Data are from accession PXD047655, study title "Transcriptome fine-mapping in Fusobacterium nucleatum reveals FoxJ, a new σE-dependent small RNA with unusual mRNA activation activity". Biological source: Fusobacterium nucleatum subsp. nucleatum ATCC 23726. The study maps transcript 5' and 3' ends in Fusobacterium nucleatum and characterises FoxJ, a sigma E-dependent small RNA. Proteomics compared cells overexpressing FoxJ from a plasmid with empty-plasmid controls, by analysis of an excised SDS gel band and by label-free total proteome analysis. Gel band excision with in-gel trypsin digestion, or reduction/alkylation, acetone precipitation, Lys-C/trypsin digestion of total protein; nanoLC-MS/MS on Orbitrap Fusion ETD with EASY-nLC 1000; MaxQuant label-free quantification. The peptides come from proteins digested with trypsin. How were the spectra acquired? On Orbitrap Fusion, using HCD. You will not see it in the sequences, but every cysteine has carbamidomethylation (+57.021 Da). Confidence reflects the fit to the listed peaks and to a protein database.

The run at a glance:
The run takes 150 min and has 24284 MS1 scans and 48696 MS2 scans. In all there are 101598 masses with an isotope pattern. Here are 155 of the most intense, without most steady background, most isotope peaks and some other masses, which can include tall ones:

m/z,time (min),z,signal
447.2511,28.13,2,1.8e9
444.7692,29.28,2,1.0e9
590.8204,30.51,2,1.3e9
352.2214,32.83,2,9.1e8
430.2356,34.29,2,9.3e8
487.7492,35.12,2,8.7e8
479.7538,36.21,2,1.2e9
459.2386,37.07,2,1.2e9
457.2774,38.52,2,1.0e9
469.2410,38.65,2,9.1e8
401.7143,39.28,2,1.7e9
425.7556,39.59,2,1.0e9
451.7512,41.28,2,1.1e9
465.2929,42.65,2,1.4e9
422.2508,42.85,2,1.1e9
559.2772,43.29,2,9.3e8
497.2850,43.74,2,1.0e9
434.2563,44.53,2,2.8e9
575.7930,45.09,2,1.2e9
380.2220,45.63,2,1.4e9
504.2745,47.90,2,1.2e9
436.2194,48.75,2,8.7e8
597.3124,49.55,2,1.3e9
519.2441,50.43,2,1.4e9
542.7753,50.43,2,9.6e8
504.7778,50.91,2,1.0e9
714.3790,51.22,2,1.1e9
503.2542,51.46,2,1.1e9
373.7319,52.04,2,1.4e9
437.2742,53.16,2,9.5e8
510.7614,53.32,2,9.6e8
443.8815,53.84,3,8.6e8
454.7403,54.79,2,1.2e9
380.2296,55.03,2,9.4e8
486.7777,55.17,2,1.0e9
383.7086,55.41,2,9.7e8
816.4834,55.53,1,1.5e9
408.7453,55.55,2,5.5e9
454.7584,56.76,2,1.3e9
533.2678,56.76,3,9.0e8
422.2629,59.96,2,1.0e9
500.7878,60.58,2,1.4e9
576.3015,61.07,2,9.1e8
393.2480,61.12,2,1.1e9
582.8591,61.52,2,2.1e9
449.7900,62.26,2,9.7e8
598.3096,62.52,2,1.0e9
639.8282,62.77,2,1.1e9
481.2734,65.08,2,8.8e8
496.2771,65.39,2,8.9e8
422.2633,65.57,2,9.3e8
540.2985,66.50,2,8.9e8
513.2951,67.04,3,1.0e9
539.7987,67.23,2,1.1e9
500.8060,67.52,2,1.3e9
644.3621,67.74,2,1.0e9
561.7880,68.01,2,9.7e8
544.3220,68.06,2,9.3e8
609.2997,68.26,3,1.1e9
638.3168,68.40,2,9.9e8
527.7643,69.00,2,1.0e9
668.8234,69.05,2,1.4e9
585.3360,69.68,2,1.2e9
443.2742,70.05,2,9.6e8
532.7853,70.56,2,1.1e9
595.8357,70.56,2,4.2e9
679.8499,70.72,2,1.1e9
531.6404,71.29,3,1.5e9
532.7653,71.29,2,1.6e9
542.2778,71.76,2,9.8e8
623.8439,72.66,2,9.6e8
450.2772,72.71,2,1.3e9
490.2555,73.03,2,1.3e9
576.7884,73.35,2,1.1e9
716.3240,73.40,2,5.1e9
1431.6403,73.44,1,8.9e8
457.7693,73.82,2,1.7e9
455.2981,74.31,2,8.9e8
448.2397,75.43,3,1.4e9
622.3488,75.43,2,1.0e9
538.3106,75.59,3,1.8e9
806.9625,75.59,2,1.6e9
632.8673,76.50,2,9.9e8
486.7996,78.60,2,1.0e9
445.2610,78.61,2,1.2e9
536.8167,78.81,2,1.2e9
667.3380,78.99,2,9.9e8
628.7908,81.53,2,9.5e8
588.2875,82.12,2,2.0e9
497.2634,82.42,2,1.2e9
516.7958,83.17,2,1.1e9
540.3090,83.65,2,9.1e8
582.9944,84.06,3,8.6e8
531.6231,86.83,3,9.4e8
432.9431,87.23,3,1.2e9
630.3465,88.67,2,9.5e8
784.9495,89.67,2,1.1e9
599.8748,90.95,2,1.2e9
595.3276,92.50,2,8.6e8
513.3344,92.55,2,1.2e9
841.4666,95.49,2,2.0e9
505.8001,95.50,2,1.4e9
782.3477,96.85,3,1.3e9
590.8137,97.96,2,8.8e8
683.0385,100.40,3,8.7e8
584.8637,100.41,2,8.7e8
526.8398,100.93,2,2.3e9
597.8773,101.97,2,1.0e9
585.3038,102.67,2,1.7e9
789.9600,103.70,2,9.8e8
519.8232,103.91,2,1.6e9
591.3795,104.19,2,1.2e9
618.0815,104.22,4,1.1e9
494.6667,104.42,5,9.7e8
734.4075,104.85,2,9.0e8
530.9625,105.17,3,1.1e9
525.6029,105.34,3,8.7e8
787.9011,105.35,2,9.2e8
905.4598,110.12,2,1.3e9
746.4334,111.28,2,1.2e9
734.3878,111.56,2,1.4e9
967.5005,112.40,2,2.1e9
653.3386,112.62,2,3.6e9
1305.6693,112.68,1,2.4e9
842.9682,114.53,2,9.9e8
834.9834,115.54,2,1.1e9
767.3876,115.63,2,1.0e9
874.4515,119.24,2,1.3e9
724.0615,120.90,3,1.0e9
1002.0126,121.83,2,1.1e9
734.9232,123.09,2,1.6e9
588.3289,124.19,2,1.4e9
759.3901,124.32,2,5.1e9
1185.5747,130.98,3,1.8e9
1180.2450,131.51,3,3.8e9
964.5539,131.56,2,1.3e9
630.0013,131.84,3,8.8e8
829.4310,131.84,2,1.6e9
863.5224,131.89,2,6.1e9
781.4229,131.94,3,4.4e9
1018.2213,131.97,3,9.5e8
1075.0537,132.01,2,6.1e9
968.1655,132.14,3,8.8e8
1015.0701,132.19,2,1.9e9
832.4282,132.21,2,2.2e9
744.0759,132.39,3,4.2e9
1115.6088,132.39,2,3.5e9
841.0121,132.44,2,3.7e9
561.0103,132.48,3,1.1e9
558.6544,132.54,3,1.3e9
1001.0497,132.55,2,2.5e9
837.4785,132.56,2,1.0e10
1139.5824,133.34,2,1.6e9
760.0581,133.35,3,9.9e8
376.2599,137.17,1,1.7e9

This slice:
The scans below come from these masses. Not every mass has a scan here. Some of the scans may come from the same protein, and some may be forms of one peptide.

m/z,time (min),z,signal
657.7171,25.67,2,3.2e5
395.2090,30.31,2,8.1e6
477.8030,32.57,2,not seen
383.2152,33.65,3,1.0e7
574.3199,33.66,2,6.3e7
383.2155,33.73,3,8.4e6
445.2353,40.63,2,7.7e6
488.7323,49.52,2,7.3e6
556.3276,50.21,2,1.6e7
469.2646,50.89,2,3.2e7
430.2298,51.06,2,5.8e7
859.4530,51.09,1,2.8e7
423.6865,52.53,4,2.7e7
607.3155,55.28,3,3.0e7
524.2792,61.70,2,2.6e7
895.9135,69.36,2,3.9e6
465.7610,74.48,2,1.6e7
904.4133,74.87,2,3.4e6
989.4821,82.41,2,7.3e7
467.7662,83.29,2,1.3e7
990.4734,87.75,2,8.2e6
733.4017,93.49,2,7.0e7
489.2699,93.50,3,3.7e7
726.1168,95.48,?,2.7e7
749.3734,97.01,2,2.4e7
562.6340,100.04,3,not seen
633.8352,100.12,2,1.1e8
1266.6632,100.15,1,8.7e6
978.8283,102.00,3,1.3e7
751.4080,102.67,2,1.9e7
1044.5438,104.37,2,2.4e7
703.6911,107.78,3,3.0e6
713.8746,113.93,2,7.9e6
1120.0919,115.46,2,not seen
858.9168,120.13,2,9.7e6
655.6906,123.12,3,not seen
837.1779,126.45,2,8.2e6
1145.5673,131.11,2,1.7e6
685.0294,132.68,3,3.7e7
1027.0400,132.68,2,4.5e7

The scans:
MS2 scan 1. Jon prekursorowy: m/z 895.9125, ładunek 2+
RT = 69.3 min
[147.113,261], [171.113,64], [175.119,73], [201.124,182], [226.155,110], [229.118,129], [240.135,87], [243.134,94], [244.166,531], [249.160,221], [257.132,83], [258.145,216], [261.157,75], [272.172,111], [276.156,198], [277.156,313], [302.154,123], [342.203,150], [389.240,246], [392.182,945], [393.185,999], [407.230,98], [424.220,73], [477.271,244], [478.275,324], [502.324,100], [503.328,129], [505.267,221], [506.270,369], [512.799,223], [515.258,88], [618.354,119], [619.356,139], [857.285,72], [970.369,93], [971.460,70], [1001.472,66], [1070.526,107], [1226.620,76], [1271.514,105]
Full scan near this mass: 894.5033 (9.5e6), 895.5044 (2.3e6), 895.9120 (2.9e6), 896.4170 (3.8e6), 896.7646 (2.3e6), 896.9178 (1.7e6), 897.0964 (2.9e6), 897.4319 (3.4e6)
ID: GLMLGSCAHN[Deamidated]NDIYPK
Conf.: 45%
Alternatives: GLMLGSCAHNN[Deamidated]DIYPK, probability 40%
The doubt is over which residue is modified.
Ion assignments, assuming the first:
147.11	y1
171.11	b2
226.16	y2-H2O
244.17	y2
302.15	b3
407.23	y3
1001.47	y8
1271.51	b12

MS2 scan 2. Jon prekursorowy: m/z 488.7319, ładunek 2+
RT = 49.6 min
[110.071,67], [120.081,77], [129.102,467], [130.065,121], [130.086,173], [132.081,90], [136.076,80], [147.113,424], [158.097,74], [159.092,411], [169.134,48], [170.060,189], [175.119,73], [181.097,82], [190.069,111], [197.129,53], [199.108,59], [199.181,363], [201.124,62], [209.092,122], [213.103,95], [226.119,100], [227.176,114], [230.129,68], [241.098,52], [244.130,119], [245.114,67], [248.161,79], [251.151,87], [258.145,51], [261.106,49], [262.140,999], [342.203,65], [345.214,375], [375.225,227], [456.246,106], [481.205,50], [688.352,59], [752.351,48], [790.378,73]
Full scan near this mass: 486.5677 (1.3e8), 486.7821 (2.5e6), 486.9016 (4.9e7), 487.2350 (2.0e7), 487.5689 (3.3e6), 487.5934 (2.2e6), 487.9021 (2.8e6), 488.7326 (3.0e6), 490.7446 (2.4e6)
ID: WANMEPTK
Conf.: 99%
Ion assignments:
129.10	y1-H2O
130.09	y1-NH3
147.11	y1
159.09	imm(W)
230.13	a2
248.16	y2
345.21	y3
456.25	y4-H2O
790.38	y7

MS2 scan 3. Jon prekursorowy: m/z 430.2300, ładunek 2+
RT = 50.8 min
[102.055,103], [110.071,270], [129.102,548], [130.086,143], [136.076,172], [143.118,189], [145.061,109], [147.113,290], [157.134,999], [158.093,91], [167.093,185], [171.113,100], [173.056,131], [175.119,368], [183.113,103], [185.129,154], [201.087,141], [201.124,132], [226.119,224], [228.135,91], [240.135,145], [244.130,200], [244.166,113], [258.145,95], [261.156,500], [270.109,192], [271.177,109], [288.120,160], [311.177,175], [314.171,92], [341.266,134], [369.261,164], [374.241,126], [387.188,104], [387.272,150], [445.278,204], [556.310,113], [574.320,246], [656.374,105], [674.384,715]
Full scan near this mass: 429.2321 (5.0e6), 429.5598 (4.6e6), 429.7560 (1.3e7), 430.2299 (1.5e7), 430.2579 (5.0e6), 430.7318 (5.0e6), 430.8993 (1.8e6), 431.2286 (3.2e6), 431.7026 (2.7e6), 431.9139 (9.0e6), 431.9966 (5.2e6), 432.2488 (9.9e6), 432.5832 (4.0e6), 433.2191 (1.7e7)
ID: DGLEALNK
Conf.: 99%
Ion assignments:
102.06	imm(E)
129.10	y1-H2O
130.09	y1-NH3
145.06	a2
147.11	y1
173.06	b2
244.13	y2-NH3
258.15	a3
261.16	y2
314.17	internal LEA
374.24	y3
445.28	y4
556.31	y5-H2O
574.32	y5

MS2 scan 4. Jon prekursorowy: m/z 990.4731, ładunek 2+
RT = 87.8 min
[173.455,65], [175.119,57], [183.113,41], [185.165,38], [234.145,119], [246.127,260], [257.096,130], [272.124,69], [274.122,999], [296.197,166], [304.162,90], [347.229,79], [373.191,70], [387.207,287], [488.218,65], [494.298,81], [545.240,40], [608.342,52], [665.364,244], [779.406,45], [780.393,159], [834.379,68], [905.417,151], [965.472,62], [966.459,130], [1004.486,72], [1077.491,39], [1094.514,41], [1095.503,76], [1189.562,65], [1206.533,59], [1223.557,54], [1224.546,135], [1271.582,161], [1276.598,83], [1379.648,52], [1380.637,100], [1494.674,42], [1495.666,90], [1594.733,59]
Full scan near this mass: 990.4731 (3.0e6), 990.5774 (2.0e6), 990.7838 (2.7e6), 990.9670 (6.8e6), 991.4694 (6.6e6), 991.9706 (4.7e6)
ID: ICIVDGVEEGENGNFLSK
Conf.: 99%
Ion assignments:
234.15	y2
246.13	a2
272.12	internal VDG
274.12	b2
347.23	y3
373.19	internal CIV
387.21	b3
488.22	internal CIVD
494.30	y4
608.34	y5
665.36	y6
779.41	y7
965.47	y9
1077.49	y10-NH3
1094.51	y10
1206.53	y11-NH3
1223.56	y11
1379.65	y13
1494.67	y14

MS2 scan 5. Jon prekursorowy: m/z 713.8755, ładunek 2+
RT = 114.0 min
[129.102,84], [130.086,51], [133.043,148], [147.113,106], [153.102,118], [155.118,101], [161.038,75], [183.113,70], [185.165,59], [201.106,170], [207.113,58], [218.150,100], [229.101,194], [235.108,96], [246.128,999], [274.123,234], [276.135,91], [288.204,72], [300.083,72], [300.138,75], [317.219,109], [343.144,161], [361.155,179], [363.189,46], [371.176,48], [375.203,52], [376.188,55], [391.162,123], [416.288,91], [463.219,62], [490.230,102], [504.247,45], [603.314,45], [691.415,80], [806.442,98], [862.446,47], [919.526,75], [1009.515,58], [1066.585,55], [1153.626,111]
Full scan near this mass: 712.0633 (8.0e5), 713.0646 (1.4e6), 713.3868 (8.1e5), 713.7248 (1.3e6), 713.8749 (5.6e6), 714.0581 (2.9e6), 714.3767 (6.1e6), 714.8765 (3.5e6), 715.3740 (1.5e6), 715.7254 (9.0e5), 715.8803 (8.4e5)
ID: CLSFLDFQVVAK
Conf.: 35%
Alternatives: CISFLDFQVVAK, probability 30%; CLSFIDFQVVAK, probability 30%
Mass alone cannot separate the I and L versions.
Ion assignments, assuming the first:
129.10	y1-H2O
130.09	y1-NH3
133.04	a1
147.11	y1
207.11	internal SF-CO
218.15	y2
235.11	internal SF
246.13	a2
274.12	b2
276.14	internal FQ
317.22	y3
343.14	b3-H2O
361.16	b3
375.20	internal FQV
376.19	internal FLD
391.16	internal DFQ
416.29	y4
463.22	internal SFLD
490.23	internal DFQV
504.25	internal LDFQ
691.42	y6
806.44	y7
919.53	y8
1066.59	y9
1153.63	y10

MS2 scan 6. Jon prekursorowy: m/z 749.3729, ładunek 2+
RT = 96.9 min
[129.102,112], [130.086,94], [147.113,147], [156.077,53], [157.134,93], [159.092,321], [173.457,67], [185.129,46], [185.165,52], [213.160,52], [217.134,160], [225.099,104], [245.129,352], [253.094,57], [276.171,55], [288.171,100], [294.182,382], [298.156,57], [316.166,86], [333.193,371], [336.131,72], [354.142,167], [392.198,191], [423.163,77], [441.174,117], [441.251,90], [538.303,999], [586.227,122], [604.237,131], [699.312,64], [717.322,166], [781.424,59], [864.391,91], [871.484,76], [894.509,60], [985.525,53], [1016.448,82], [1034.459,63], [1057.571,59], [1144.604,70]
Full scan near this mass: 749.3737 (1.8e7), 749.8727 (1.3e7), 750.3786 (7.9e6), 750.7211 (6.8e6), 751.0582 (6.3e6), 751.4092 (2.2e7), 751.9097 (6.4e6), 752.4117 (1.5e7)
ID: TDHSYIFSTIWK
Conf.: 99%
Ion assignments:
129.10	y1-H2O
130.09	y1-NH3
147.11	y1
159.09	imm(W)
225.10	internal HS
253.09	internal DH
316.17	y2-NH3
333.19	y2
336.13	b3-H2O
354.14	b3
423.16	b4-H2O
441.17	b4
586.23	b5-H2O
604.24	b5
699.31	b6-H2O
717.32	b6
781.42	y6
864.39	b7
894.51	y7
1034.46	b9-H2O
1057.57	y8
1144.60	y9

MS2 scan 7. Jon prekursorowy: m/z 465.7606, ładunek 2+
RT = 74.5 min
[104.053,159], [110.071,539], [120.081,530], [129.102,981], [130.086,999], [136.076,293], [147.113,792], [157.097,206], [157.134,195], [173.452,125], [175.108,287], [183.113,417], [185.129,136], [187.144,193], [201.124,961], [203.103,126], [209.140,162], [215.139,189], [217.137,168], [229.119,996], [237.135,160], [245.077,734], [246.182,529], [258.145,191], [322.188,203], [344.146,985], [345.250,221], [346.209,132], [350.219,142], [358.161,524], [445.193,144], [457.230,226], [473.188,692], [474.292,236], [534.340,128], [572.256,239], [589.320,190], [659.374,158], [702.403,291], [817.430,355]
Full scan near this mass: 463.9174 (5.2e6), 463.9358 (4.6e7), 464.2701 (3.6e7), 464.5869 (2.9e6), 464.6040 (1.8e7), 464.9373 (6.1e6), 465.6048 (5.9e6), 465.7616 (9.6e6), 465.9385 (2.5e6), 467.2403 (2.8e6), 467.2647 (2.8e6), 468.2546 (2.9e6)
ID: IDLDEVVK
Conf.: 99%
Ion assignments:
129.10	y1-H2O
130.09	y1-NH3
147.11	y1
201.12	a2
229.12	b2
246.18	y2
344.15	internal DLD
345.25	y3
358.16	internal LDE
457.23	b4
473.19	internal DLDE
474.29	y4
589.32	y5
702.40	y6
817.43	y7

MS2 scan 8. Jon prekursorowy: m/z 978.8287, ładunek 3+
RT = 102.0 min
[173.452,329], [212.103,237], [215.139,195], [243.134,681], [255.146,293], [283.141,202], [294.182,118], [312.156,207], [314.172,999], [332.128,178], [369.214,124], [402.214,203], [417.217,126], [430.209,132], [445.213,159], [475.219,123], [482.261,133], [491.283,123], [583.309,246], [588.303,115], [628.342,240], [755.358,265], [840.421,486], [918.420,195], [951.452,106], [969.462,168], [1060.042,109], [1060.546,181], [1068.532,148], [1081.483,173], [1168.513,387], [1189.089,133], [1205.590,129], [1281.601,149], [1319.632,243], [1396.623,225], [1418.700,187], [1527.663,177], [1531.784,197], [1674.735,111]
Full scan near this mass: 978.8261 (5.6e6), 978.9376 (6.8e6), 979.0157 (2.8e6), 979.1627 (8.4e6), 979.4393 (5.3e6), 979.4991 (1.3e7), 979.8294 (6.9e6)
ID: IEAMIGNSPVDYIIVNHVEPDHSGSIK
Conf.: 99%
Ion assignments:
215.14	a2
243.13	b2
312.16	internal PVD
314.17	b3
332.13	internal EAM
417.22	a4
445.21	b4
475.22	internal PVDY
491.28	y5
588.30	internal PVDYI
628.34	y6
840.42	y8
951.45	y9-H2O
969.46	y9
1060.04	y19²⁺
1060.55	y19²⁺ M+1
1068.53	y10
1189.09	y22²⁺
1205.59	y11
1319.63	y12
1418.70	y13
1531.78	y14
Likely co-fragmented peptide: GPGAFMDISYYGDTSTFK (2+), giving b3 212.10, b4 283.14, y2 294.18, b5 430.21, y4 482.26, y5 583.31, y7 755.36, y8 918.42, y9 1081.48, y10 1168.51, y11 1281.60, y12 1396.62, y13 1527.66, y14 1674.74

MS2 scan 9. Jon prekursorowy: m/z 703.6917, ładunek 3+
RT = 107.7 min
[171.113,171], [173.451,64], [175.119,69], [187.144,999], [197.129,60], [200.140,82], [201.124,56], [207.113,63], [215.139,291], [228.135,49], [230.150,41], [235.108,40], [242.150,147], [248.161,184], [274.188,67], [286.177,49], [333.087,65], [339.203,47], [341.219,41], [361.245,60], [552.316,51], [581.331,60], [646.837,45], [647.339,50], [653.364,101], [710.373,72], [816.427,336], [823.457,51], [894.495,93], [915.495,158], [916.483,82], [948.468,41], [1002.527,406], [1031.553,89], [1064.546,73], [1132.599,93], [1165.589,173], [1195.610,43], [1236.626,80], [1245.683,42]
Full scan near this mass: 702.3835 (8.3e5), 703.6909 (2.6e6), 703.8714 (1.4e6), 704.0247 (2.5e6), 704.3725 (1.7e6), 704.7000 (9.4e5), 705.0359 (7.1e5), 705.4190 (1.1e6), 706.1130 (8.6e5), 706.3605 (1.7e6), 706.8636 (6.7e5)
ID: TIASTGM[Oxidation]DALTHAIEGYITK
Conf.: 99%
Ion assignments:
187.14	a2
197.13	b2-H2O
215.14	b2
230.15	y2-H2O
248.16	y2
286.18	b3
361.25	y3
581.33	y5
710.37	y6
823.46	y7
894.50	y8
1031.55	y9
1132.60	y10
1245.68	y11
Likely co-fragmented peptide: GLAYSVYTYLTR (2+), giving b2 171.11, y1 175.12, b3 242.15, y4 552.32, y5 653.36, y6 816.43, y7 915.50, y8 1002.53, y9 1165.59, y10 1236.63

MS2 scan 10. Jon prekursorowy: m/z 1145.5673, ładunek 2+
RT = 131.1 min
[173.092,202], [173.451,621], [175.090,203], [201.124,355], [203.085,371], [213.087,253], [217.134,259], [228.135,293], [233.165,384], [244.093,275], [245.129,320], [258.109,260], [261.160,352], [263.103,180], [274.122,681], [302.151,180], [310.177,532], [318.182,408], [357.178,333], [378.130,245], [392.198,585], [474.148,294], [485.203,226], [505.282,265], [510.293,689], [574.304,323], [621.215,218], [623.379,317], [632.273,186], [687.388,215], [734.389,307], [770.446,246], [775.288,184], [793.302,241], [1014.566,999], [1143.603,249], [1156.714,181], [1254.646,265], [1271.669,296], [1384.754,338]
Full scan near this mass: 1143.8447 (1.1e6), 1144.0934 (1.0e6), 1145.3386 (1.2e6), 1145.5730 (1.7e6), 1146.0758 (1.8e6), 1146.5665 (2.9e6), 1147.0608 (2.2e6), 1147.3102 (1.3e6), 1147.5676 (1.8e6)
ID: ATFDDNELIQEPFFLSLYK
Conf.: 99%
Ion assignments:
173.09	b2
302.15	b3-H2O
310.18	y2
357.18	internal NEL
378.13	internal FDD
392.20	internal PFF
474.15	internal DDNE
505.28	internal PFFL
510.29	y4
623.38	y5
770.45	y6
775.29	b7-H2O
793.30	b7
1014.57	y8
1143.60	y9
1254.65	y10-NH3
1271.67	y10
1384.75	y11

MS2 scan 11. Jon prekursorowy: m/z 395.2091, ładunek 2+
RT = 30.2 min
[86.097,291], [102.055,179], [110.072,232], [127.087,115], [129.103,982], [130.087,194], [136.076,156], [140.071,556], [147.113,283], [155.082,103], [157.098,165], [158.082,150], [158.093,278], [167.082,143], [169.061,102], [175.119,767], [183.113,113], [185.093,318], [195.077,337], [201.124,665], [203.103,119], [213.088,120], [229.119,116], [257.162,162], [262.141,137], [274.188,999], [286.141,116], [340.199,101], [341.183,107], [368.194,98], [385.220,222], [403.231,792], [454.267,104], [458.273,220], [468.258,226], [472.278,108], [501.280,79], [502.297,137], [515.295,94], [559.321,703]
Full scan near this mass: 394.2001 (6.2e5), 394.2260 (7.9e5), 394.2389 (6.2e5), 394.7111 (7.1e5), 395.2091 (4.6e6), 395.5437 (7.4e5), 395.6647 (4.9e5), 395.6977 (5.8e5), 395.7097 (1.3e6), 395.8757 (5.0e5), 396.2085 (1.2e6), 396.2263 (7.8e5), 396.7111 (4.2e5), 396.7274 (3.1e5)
ID: ETGVEVR
Conf.: 99%
Ion assignments:
102.06	a1
129.10	internal GV-CO
157.10	internal GV
158.09	y1-NH3
175.12	y1
201.12	internal VE-CO
203.10	a2
213.09	b2-H2O
229.12	internal VE
257.16	y2-NH3
274.19	y2
286.14	internal GVE
385.22	y3-H2O
403.23	y3
502.30	y4
559.32	y5

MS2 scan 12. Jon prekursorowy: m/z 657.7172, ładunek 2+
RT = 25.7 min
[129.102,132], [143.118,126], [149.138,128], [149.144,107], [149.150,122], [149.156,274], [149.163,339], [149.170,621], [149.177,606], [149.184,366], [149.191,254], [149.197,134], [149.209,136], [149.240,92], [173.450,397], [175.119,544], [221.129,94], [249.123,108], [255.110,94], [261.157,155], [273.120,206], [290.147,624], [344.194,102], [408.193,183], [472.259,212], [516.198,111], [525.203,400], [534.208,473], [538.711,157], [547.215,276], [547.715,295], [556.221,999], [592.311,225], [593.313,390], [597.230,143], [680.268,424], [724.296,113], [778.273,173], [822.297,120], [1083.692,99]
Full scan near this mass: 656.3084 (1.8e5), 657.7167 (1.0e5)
ID: unassigned

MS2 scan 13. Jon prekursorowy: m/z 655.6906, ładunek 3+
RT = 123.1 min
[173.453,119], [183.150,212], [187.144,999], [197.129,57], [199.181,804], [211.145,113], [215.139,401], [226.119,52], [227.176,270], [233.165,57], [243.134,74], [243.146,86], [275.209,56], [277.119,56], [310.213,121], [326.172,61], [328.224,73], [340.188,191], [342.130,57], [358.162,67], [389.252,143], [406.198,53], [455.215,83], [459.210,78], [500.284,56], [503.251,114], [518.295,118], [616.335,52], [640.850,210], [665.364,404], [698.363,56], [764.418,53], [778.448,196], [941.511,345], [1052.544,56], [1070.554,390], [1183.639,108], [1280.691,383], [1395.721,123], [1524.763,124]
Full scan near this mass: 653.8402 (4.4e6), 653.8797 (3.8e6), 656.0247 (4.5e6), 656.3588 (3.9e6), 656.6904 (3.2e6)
ID: ILTIEDPIEYIFENKK
Conf.: 99%
Ion assignments:
183.15	internal PI-CO
187.14	internal LT-CO
197.13	internal LT-H2O
199.18	a2
211.15	internal PI
215.14	internal LT
227.18	b2
243.13	internal IE
243.15	internal NK
275.21	y2
277.12	internal FE
310.21	b3-H2O
326.17	internal DPI
328.22	b3
340.19	internal PIE
342.13	internal EDP
358.16	internal IED
389.25	y3
406.20	internal IEY
455.22	internal IEDP
459.21	internal TIED
500.28	y4-H2O
503.25	internal PIEY
518.30	y4
616.34	internal PIEYI
640.85	y10²⁺
665.36	y5
698.36	y11²⁺
764.42	b7-H2O
778.45	y6
941.51	y7
1052.54	y8-H2O
1070.55	y8
1183.64	y9
1280.69	y10
1395.72	y11
1524.76	y12

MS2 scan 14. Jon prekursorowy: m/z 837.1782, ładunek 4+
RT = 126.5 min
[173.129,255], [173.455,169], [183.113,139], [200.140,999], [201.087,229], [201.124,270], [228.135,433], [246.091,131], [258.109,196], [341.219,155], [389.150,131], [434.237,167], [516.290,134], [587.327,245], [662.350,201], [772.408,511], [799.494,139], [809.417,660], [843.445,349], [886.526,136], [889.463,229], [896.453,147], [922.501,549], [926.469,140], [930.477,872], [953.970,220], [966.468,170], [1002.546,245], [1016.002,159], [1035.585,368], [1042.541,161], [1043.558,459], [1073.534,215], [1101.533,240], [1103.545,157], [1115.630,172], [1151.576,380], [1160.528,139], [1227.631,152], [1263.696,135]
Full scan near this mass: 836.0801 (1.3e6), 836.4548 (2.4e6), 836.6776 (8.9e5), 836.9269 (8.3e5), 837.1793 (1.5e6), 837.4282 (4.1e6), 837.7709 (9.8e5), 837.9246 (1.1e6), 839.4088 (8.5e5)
ID: no reliable match

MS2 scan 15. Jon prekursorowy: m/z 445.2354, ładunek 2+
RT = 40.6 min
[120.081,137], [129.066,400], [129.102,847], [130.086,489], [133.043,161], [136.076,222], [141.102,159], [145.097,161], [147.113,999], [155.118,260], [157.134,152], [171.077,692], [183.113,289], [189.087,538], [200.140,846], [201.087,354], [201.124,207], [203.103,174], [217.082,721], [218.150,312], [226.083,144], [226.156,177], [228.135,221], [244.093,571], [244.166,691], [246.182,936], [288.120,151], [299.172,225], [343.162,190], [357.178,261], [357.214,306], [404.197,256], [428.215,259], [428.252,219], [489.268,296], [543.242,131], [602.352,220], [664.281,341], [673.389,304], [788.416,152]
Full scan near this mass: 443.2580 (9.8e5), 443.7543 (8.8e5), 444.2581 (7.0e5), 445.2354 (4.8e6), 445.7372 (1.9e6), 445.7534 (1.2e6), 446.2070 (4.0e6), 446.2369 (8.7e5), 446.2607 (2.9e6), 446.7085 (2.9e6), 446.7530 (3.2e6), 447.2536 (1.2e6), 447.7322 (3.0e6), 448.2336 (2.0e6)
ID: TDALNEVK
Conf.: 99%
Ion assignments:
129.10	y1-H2O
130.09	y1-NH3
147.11	y1
189.09	a2
217.08	b2
246.18	y2
288.12	b3
299.17	internal ALN
343.16	internal NEV
357.18	internal LNE
357.21	y3-H2O
428.22	internal ALNE
489.27	y4
602.35	y5
673.39	y6
788.42	y7

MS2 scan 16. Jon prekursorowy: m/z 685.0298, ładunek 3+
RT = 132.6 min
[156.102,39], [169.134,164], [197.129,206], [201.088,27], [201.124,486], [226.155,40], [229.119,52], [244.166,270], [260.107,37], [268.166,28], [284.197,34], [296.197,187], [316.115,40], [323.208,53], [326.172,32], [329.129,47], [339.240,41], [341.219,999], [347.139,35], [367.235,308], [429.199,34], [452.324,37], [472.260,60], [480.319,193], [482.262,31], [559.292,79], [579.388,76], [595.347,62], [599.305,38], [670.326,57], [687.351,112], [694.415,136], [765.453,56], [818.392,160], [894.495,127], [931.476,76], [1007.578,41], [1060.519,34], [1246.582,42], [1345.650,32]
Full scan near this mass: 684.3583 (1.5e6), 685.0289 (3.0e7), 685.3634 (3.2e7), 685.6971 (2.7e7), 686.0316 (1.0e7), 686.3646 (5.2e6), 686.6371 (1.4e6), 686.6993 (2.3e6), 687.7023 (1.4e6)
ID: DIPVVAIVDAELMQSMPPK
Conf.: 99%
Ion assignments:
169.13	internal PV-CO
197.13	internal PV
201.09	internal AE
201.12	a2
226.16	y2-H2O
229.12	b2
244.17	y2
260.11	internal MQ
284.20	internal VAI
296.20	internal PVV
316.12	internal DAE
323.21	y3-H2O
326.17	b3
329.13	internal MQS-H2O
341.22	y3
347.14	internal MQS
367.24	internal PVVA
429.20	internal DAEL
472.26	y4
480.32	internal PVVAI
559.29	y5
579.39	internal PVVAIV
595.35	b6
670.33	y6-NH3
687.35	y6
818.39	y7
931.48	y8
1060.52	y9
1246.58	y11
1345.65	y12

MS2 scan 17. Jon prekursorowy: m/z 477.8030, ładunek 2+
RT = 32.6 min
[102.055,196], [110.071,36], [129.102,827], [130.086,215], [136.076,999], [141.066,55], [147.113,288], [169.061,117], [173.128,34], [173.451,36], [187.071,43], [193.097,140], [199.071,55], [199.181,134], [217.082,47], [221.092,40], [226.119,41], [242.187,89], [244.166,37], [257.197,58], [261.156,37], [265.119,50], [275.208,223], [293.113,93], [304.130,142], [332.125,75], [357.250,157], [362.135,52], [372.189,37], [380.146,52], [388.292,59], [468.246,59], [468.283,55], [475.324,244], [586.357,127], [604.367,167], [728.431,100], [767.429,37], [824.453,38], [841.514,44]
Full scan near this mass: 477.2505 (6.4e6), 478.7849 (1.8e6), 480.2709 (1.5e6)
ID: ILKNELPK
Conf.: 45%
Alternatives: IINKEPIK, probability 40%
More than one sequence is compatible with the scan.
Ion assignments, assuming the first:
102.06	imm(E)
129.10	y1-H2O
130.09	y1-NH3
147.11	y1
199.18	a2
244.17	y2
357.25	y3
468.28	y4-H2O
728.43	y6
841.51	y7

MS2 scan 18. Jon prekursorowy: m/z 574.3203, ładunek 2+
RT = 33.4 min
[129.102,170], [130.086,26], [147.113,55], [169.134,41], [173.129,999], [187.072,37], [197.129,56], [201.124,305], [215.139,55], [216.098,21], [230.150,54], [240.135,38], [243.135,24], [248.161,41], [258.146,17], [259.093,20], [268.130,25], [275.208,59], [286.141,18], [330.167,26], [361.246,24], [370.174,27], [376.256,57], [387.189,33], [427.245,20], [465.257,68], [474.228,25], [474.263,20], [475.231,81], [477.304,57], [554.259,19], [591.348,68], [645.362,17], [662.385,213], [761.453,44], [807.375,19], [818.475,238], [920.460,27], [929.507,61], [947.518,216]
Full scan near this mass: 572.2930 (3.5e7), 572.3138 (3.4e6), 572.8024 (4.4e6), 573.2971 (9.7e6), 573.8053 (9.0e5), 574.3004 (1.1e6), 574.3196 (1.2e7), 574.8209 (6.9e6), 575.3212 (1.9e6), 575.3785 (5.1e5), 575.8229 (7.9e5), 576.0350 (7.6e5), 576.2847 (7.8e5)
ID: SLEGVANTTKK
Conf.: 99%
Ion assignments:
129.10	y1-H2O
130.09	y1-NH3
147.11	y1
173.13	a2
187.07	internal EG
201.12	b2
215.14	internal LE-CO
216.10	internal NT
230.15	internal TK
243.14	internal LE
268.13	internal EGV-H2O
275.21	y2
286.14	internal EGV
330.17	b3
376.26	y3
387.19	b4
465.26	y9-H2O²⁺
474.26	y9²⁺
477.30	y4
591.35	y5
645.36	y6-NH3
662.39	y6
761.45	y7
818.48	y8
929.51	y9-H2O
947.52	y9

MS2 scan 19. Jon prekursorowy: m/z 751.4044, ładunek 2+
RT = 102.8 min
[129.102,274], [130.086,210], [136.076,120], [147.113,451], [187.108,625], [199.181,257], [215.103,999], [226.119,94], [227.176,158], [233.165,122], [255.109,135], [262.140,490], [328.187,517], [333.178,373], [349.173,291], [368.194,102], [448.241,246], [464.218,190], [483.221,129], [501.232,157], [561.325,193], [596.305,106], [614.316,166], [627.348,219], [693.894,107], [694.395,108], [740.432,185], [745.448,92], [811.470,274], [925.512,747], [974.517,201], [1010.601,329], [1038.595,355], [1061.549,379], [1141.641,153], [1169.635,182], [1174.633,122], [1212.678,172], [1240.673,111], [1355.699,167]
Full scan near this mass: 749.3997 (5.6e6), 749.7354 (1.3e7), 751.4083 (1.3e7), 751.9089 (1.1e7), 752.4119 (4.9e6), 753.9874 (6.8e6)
ID: DRLIELANLMADK
Conf.: 99%
Ion assignments:
129.10	y1-H2O
130.09	y1-NH3
147.11	y1
199.18	internal LI-CO
227.18	internal LI
255.11	b2-NH3
262.14	y2
333.18	y3
368.19	b3-NH3
464.22	y4
627.35	b5
693.89	y12²⁺
694.40	y12²⁺ M+1
740.43	b6
811.47	b7
925.51	b8
1010.60	a9
1038.60	b9
1141.64	a10
1169.64	b10
1212.68	y11-H2O
1240.67	b11
1355.70	b12

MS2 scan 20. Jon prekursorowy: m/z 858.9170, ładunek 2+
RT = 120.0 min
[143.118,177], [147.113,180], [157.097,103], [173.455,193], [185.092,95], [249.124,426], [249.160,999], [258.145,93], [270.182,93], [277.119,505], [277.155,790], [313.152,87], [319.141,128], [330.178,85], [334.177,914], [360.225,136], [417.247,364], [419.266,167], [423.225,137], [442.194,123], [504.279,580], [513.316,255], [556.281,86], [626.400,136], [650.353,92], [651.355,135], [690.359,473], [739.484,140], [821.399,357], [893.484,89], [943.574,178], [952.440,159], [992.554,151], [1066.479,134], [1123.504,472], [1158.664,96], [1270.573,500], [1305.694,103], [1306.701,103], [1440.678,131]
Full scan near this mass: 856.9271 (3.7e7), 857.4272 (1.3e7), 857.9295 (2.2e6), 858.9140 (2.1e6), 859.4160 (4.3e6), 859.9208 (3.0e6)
ID: YLGIFGNMMWSGGGVK
Conf.: 99%
Ion assignments:
147.11	y1
157.10	internal GV
249.16	a2
277.16	b2
319.14	internal FGN
334.18	b3
360.23	y4
417.25	y5
504.28	y6
651.36	b6
690.36	y7
821.40	y8
952.44	y9
1066.48	y10
1123.50	y11
1270.57	y12
1440.68	y14

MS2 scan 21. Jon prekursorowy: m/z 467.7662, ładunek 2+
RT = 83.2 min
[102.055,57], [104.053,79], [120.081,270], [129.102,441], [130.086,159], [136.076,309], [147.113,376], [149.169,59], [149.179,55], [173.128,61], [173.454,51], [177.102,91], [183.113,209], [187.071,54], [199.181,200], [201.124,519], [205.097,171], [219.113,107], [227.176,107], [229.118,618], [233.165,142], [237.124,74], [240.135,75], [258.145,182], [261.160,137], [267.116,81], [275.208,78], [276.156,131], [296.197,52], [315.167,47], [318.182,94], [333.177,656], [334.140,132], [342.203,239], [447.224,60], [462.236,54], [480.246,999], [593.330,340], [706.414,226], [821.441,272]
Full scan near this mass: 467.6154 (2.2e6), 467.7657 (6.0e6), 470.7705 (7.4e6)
ID: IDIIFGEK
Conf.: 99%
Ion assignments:
102.06	imm(E)
120.08	imm(F)
129.10	y1-H2O
130.09	y1-NH3
147.11	y1
177.10	internal FG-CO
187.07	internal GE
199.18	internal II-CO
201.12	a2
205.10	internal FG
227.18	internal II
229.12	b2
233.17	internal IF-CO
258.15	y2-H2O
261.16	internal IF
276.16	y2
315.17	y3-H2O
318.18	internal IFG
333.18	y3
334.14	internal FGE
342.20	b3
447.22	internal IFGE
462.24	y4-H2O
480.25	y4
593.33	y5
706.41	y6
821.44	y7

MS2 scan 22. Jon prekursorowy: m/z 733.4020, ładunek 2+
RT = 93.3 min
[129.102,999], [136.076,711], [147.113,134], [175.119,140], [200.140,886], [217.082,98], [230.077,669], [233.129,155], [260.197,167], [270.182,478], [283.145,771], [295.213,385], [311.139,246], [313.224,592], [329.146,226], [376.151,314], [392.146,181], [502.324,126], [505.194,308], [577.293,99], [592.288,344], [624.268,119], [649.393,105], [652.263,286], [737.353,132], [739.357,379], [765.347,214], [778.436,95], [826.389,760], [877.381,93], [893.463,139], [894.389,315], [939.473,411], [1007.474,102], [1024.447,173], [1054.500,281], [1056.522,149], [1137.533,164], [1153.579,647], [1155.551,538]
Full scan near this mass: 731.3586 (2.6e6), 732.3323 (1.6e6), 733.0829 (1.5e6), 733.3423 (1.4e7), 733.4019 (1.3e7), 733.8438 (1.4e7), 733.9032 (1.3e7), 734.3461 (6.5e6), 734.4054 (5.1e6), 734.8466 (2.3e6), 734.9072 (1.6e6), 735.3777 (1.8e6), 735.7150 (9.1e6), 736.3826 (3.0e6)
ID: AKIPYDEFLEIK
Conf.: 99%
Ion assignments:
129.10	y1-H2O
136.08	imm(Y)
147.11	y1
200.14	b2
260.20	y2
295.21	b3-H2O
313.22	b3
376.15	internal PYD
392.15	internal DEF
502.32	y4
505.19	internal PYDE
577.29	y9²⁺
649.39	y5
652.26	internal PYDEF
765.35	internal PYDEFL
778.44	y6
893.46	y7
1056.52	y8
1153.58	y9

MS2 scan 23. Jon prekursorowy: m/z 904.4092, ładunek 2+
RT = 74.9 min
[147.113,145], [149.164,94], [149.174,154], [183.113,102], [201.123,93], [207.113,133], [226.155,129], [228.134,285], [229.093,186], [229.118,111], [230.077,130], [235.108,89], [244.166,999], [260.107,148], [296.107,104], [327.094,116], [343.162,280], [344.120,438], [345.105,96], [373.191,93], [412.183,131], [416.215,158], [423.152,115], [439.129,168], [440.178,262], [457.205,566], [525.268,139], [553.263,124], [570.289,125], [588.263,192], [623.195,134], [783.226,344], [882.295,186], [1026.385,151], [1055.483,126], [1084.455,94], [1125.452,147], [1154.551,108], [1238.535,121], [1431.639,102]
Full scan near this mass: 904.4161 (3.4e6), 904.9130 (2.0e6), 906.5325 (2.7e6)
ID: INNDIIVCYDGN[Deamidated]GDPK
Conf.: 98%
Ion assignments:
147.11	y1
201.12	internal DI-CO
226.16	y2-H2O
228.13	b2
229.09	internal NN
229.12	internal DI
230.08	internal ND
244.17	y2
260.11	internal VC
343.16	internal NDI
344.12	internal NND
345.11	internal DGN[Deamidated]G
373.19	internal IVC
416.22	y4
439.13	internal CYD
440.18	b4-NH3
457.21	b4
553.26	b5-NH3
570.29	b5
588.26	y6
1026.39	y9
1125.45	y10
1238.54	y11

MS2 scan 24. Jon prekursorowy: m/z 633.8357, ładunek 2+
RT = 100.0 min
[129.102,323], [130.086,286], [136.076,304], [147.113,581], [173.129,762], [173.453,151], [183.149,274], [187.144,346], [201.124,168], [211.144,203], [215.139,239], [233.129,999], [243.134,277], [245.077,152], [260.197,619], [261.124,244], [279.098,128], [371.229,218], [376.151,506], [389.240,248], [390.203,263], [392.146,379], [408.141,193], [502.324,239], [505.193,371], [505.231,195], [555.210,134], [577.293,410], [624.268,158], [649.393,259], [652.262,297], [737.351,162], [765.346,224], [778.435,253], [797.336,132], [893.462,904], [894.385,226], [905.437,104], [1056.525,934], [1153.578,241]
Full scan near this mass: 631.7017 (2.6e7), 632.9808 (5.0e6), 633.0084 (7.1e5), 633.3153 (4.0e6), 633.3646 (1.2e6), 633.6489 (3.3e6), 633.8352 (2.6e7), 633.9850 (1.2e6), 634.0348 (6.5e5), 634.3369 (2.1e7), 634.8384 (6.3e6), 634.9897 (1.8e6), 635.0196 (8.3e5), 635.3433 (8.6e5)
Relative to scan 22, the neutral mass is about 199.13 Da lighter. The peaks in common include that scan's y2, y4, y5, y6, y7, y8, y9 and y9²⁺.
ID: IPYDEFLEIK
Conf.: 99%
Ion assignments:
129.10	y1-H2O
130.09	y1-NH3
136.08	imm(Y)
147.11	y1
183.15	a2
211.14	b2
215.14	internal LE-CO
233.13	internal PY-CO
243.13	internal LE
245.08	internal DE
260.20	y2
261.12	internal PY
279.10	internal YD
371.23	y3-H2O
376.15	internal PYD
389.24	y3
390.20	internal EFL
392.15	internal DEF
408.14	internal YDE
502.32	y4
505.19	internal PYDE
505.23	internal DEFL
555.21	internal YDEF
577.29	y9²⁺
649.39	y5
652.26	internal PYDEF
737.35	a6
765.35	b6
778.44	y6
893.46	y7
1056.53	y8
1153.58	y9

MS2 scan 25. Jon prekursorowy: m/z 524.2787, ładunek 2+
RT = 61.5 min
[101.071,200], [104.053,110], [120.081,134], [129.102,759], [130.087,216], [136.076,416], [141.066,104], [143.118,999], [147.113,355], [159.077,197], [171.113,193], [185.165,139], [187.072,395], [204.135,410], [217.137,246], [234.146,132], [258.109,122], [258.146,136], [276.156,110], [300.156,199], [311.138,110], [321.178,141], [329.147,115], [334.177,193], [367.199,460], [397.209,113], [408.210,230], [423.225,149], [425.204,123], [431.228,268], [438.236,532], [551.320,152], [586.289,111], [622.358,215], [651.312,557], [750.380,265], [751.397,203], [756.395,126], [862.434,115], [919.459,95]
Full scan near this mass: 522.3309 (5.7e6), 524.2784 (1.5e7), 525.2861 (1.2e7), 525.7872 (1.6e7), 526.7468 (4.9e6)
ID: KYGIYFEK
Conf.: 99%
Ion assignments:
120.08	imm(F)
129.10	y1-H2O
130.09	y1-NH3
136.08	imm(Y)
147.11	y1
258.15	y2-H2O
276.16	y2
423.23	y3
586.29	y4
756.40	y6
919.46	y7
Likely co-fragmented peptide: GELVGWSSSK (2+), giving b2 187.07, y2 234.15, b3 300.16, y3 321.18, y4 408.21, y6 651.31, y7 750.38

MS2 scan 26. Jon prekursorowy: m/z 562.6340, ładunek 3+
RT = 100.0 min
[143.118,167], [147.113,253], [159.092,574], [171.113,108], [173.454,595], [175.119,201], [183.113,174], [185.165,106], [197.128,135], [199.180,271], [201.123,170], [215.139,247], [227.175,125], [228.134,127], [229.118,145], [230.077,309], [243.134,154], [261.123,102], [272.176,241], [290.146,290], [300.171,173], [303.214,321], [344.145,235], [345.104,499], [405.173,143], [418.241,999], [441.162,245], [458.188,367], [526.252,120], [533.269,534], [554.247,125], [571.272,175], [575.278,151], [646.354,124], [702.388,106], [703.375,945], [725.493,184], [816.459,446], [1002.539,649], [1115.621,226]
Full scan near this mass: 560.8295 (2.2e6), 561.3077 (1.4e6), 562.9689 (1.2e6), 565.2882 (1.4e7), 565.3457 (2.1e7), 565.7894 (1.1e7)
ID: INDDIIWIGIN[Deamidated]DRK
Conf.: 99%
Ion assignments:
143.12	internal IG-CO
147.11	y1
159.09	imm(W)
171.11	internal IG
199.18	internal II-CO
201.12	internal DI-CO
227.18	internal II
228.13	b2
229.12	internal DI
230.08	internal ND
272.18	internal IW-CO
300.17	internal IW
303.21	y2
344.15	internal DDI
345.10	internal NDD
418.24	y3
441.16	b4-NH3
458.19	b4
533.27	y4
554.25	b5-NH3
571.27	b5
646.35	y5
703.38	y6
816.46	y7
1002.54	y8
1115.62	y9

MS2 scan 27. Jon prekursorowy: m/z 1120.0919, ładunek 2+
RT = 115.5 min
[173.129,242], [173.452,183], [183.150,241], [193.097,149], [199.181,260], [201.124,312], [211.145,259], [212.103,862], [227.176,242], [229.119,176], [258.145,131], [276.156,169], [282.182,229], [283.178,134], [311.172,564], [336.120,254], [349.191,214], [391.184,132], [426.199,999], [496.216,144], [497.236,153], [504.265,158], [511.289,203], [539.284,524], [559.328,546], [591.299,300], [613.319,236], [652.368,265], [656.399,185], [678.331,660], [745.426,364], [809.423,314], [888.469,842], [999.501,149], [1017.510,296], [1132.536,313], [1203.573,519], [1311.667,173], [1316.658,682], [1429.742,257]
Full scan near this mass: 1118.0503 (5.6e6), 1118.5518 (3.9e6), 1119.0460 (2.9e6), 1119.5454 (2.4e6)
ID: SLAPNVDLILADEPISSLDEK
Conf.: 99%
Ion assignments:
173.13	a2
201.12	b2
258.15	y2-H2O
276.16	y2
282.18	internal LAP
311.17	internal PNV
391.18	y3
426.20	internal PNVD
504.27	y4
539.28	internal PNVDL
591.30	y5
613.32	internal PISSLD
652.37	internal PNVDLI
678.33	y6
888.47	y8
999.50	y9-H2O
1017.51	y9
1132.54	y10
1203.57	y11
1316.66	y12
1429.74	y13

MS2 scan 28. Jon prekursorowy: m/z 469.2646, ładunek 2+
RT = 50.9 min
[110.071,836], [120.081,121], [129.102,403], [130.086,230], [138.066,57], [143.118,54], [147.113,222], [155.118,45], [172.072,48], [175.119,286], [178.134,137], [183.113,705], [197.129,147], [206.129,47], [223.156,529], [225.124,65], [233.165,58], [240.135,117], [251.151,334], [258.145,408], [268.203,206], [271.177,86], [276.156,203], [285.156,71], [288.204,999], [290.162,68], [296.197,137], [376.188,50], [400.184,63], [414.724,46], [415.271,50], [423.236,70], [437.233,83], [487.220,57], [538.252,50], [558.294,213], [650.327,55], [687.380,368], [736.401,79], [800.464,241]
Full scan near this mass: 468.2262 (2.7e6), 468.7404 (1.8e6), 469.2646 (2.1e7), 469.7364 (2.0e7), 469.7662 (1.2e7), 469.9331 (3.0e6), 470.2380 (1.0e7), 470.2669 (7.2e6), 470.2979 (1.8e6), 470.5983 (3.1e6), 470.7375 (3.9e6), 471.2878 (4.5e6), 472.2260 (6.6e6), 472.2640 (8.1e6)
ID: HLGNIDIR
Conf.: 99%
Ion assignments:
110.07	imm(H)
172.07	internal GN
175.12	y1
223.16	a2
251.15	b2
271.18	y2-NH3
285.16	internal LGN
288.20	y2
290.16	b3-H2O
400.18	internal GNID
650.33	b6
687.38	y6
800.46	y7

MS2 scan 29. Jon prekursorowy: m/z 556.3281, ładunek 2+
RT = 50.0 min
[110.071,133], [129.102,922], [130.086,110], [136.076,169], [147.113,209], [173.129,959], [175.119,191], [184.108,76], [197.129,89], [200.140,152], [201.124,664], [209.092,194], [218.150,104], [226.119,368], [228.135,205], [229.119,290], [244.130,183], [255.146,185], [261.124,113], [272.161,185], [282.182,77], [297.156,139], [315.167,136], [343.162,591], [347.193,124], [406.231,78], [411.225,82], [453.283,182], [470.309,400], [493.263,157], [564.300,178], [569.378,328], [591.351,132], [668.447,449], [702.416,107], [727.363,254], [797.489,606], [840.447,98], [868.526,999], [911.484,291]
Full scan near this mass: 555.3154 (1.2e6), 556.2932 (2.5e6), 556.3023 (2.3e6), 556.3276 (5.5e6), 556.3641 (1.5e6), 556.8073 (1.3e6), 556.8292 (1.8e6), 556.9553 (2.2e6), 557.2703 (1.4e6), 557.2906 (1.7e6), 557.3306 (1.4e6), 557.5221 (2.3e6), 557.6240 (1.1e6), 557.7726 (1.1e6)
ID: DKAEVVPVVR
Conf.: 99%
Ion assignments:
175.12	y1
226.12	b2-H2O
244.13	b2
297.16	b3-H2O
315.17	b3
411.23	b8-NH3²⁺
453.28	y4-NH3
470.31	y4
569.38	y5
668.45	y6
797.49	y7
868.53	y8

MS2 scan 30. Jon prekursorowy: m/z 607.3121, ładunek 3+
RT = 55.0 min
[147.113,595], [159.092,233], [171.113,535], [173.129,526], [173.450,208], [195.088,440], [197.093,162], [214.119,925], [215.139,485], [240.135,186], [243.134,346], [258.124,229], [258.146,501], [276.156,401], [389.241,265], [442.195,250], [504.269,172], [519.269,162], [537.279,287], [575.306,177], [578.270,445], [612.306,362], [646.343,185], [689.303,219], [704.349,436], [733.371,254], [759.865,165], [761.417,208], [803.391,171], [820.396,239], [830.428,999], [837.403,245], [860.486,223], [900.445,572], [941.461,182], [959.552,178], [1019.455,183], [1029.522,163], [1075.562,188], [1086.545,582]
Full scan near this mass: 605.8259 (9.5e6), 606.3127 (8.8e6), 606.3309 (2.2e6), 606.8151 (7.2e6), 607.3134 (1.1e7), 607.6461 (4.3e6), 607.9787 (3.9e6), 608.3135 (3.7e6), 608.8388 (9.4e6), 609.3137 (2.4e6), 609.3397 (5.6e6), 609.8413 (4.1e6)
ID: AVIEPSHGAQPSAADLEK
Conf.: 99%
Ion assignments:
147.11	y1
171.11	b2
195.09	internal HG
215.14	internal IE-CO
243.13	internal IE
258.15	y2-H2O
276.16	y2
389.24	y3
442.20	internal PSAAD
504.27	y4
575.31	y5
578.27	internal PSHGAQ
612.31	y12²⁺
646.34	y6
704.35	y14²⁺
733.37	y7
759.87	y15-H2O²⁺
830.43	y8
941.46	y9-NH3
1029.52	y10
1086.55	y11

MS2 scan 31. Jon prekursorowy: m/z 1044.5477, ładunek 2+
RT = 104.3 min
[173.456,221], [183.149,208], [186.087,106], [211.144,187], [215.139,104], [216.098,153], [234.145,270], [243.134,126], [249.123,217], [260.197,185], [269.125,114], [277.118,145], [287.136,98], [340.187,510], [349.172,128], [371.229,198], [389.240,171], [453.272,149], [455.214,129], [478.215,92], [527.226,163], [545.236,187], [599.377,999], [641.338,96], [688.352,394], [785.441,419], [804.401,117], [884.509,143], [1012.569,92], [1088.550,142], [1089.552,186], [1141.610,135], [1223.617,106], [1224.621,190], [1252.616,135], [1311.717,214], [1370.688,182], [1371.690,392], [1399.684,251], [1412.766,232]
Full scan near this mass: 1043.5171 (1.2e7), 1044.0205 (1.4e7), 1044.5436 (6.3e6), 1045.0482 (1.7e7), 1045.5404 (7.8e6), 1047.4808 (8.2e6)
ID: EFANTLTGLEQVGEPIEIK
Conf.: 99%
Ion assignments:
183.15	internal PI-CO
186.09	internal AN
211.14	internal PI
215.14	internal TL
216.10	internal NT
243.13	internal LE
249.12	a2
260.20	y2
269.13	internal ANT-H2O
277.12	b2
287.14	internal ANT
340.19	internal EPI
371.23	y3-H2O
389.24	y3
453.27	internal PIEI
545.24	b5-H2O
599.38	y5
785.44	y7
884.51	y8
1012.57	y9
1141.61	y10
1311.72	y12
1412.77	y13
Likely co-fragmented peptide: RDGGAIAYLGNYFPLEDSK (2+), giving y2 234.15, y3 349.17, y4 478.22, b7 641.34, y6 688.35, b8 804.40, b11 1088.55

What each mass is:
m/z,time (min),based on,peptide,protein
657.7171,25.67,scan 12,unknown,-
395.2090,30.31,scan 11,ETGVEVR,"ABC transporter, substrate-binding protein (D5REQ1)"
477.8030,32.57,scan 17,ILKNELPK (only a guess),-
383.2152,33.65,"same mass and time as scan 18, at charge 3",SLEGVANTTKK,"Alcohol dehydrogenase, iron-dependent (D5RB58)"
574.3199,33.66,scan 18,SLEGVANTTKK,"Alcohol dehydrogenase, iron-dependent (D5RB58)"
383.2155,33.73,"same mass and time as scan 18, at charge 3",SLEGVANTTKK,"Alcohol dehydrogenase, iron-dependent (D5RB58)"
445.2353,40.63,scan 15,TDALNEVK,"ABC transporter, substrate-binding protein (D5REQ1)"
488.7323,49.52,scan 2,WANMEPTK,fprA
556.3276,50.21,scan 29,DKAEVVPVVR,"ABC transporter, substrate-binding protein (D5REQ1)"
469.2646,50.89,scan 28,HLGNIDIR,"ABC transporter, substrate-binding protein (D5REQ1)"
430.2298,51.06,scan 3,DGLEALNK,"Alcohol dehydrogenase, iron-dependent (D5RB58)"
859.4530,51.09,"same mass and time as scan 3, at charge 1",DGLEALNK,"Alcohol dehydrogenase, iron-dependent (D5RB58)"
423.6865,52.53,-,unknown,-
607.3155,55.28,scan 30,AVIEPSHGAQPSAADLEK,"ABC transporter, substrate-binding protein (D5REQ1)"
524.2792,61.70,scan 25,KYGIYFEK,Uncharacterized protein (D5RDU6)
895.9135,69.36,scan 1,GLMLGSCAHN[Deamidated]NDIYPK (site uncertain),fprA
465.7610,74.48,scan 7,IDLDEVVK,"ABC transporter, substrate-binding protein (D5REQ1)"
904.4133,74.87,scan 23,INNDIIVCYDGN[Deamidated]GDPK,Uncharacterized protein (D5RDU6)
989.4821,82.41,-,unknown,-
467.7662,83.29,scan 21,IDIIFGEK,"ABC transporter, substrate-binding protein (D5REQ1)"
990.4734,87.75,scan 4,ICIVDGVEEGENGNFLSK,fprA
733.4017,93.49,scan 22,AKIPYDEFLEIK,"Alcohol dehydrogenase, iron-dependent (D5RB58)"
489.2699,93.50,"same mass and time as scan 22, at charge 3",AKIPYDEFLEIK,"Alcohol dehydrogenase, iron-dependent (D5RB58)"
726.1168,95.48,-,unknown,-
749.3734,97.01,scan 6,TDHSYIFSTIWK,fprA
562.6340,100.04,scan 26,INDDIIWIGIN[Deamidated]DRK,fprA
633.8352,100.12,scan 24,IPYDEFLEIK,"Alcohol dehydrogenase, iron-dependent (D5RB58)"
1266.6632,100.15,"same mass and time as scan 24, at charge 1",IPYDEFLEIK,"Alcohol dehydrogenase, iron-dependent (D5RB58)"
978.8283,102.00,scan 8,IEAMIGNSPVDYIIVNHVEPDHSGSIK,fprA
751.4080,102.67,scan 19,DRLIELANLMADK,fprA
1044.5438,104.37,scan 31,EFANTLTGLEQVGEPIEIK,fprA
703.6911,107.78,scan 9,TIASTGM[Oxidation]DALTHAIEGYITK,"Alcohol dehydrogenase, iron-dependent (D5RB58)"
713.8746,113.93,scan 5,CLSFLDFQVVAK (I or L uncertain),Uncharacterized protein (D5RDU6)
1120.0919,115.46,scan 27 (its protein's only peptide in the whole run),SLAPNVDLILADEPISSLDEK,phnC (rests on one peptide)
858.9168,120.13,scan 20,YLGIFGNMMWSGGGVK,fprA
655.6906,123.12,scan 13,ILTIEDPIEYIFENKK,pilT
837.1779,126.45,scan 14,unknown,-
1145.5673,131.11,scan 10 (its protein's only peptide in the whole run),ATFDDNELIQEPFFLSLYK,DNA 5'-3' helicase (D5RBJ8) (rests on one peptide)
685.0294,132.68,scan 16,DIPVVAIVDAELMQSMPPK,"Alcohol dehydrogenase, iron-dependent (D5RB58)"
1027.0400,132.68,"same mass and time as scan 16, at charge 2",DIPVVAIVDAELMQSMPPK,"Alcohol dehydrogenase, iron-dependent (D5RB58)"

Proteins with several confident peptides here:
- Scans 1, 2, 4, 6, 8, 19, 20, 26 and 31: 9 peptides of Metallo-beta-lactamase domain protein (fprA, D5RFV7). These scans cover residues 7-20, 46-90, 245-252, 293-304, 307-322, 339-354, 358-376 and 385-397 of its 403 residues.
- Scans 3, 9, 16, 18, 22 and 24: 6 peptides of Alcohol dehydrogenase, iron-dependent (HMPREF0397_0443, D5RB58). These scans cover residues 56-67, 77-84, 119-129 and 168-206 of its 234 residues.
- Scans 5, 23 and 25: 3 peptides of Uncharacterized protein (HMPREF0397_1381, D5RDU6). These scans cover residues 15-50 of its 139 residues.
- Scans 7, 11, 15, 21, 28, 29 and 30: 7 peptides of ABC transporter, substrate-binding protein (HMPREF0397_1686, D5REQ1). These scans cover residues 42-51, 173-188, 209-226, 236-243, 256-262 and 283-290 of its 302 residues.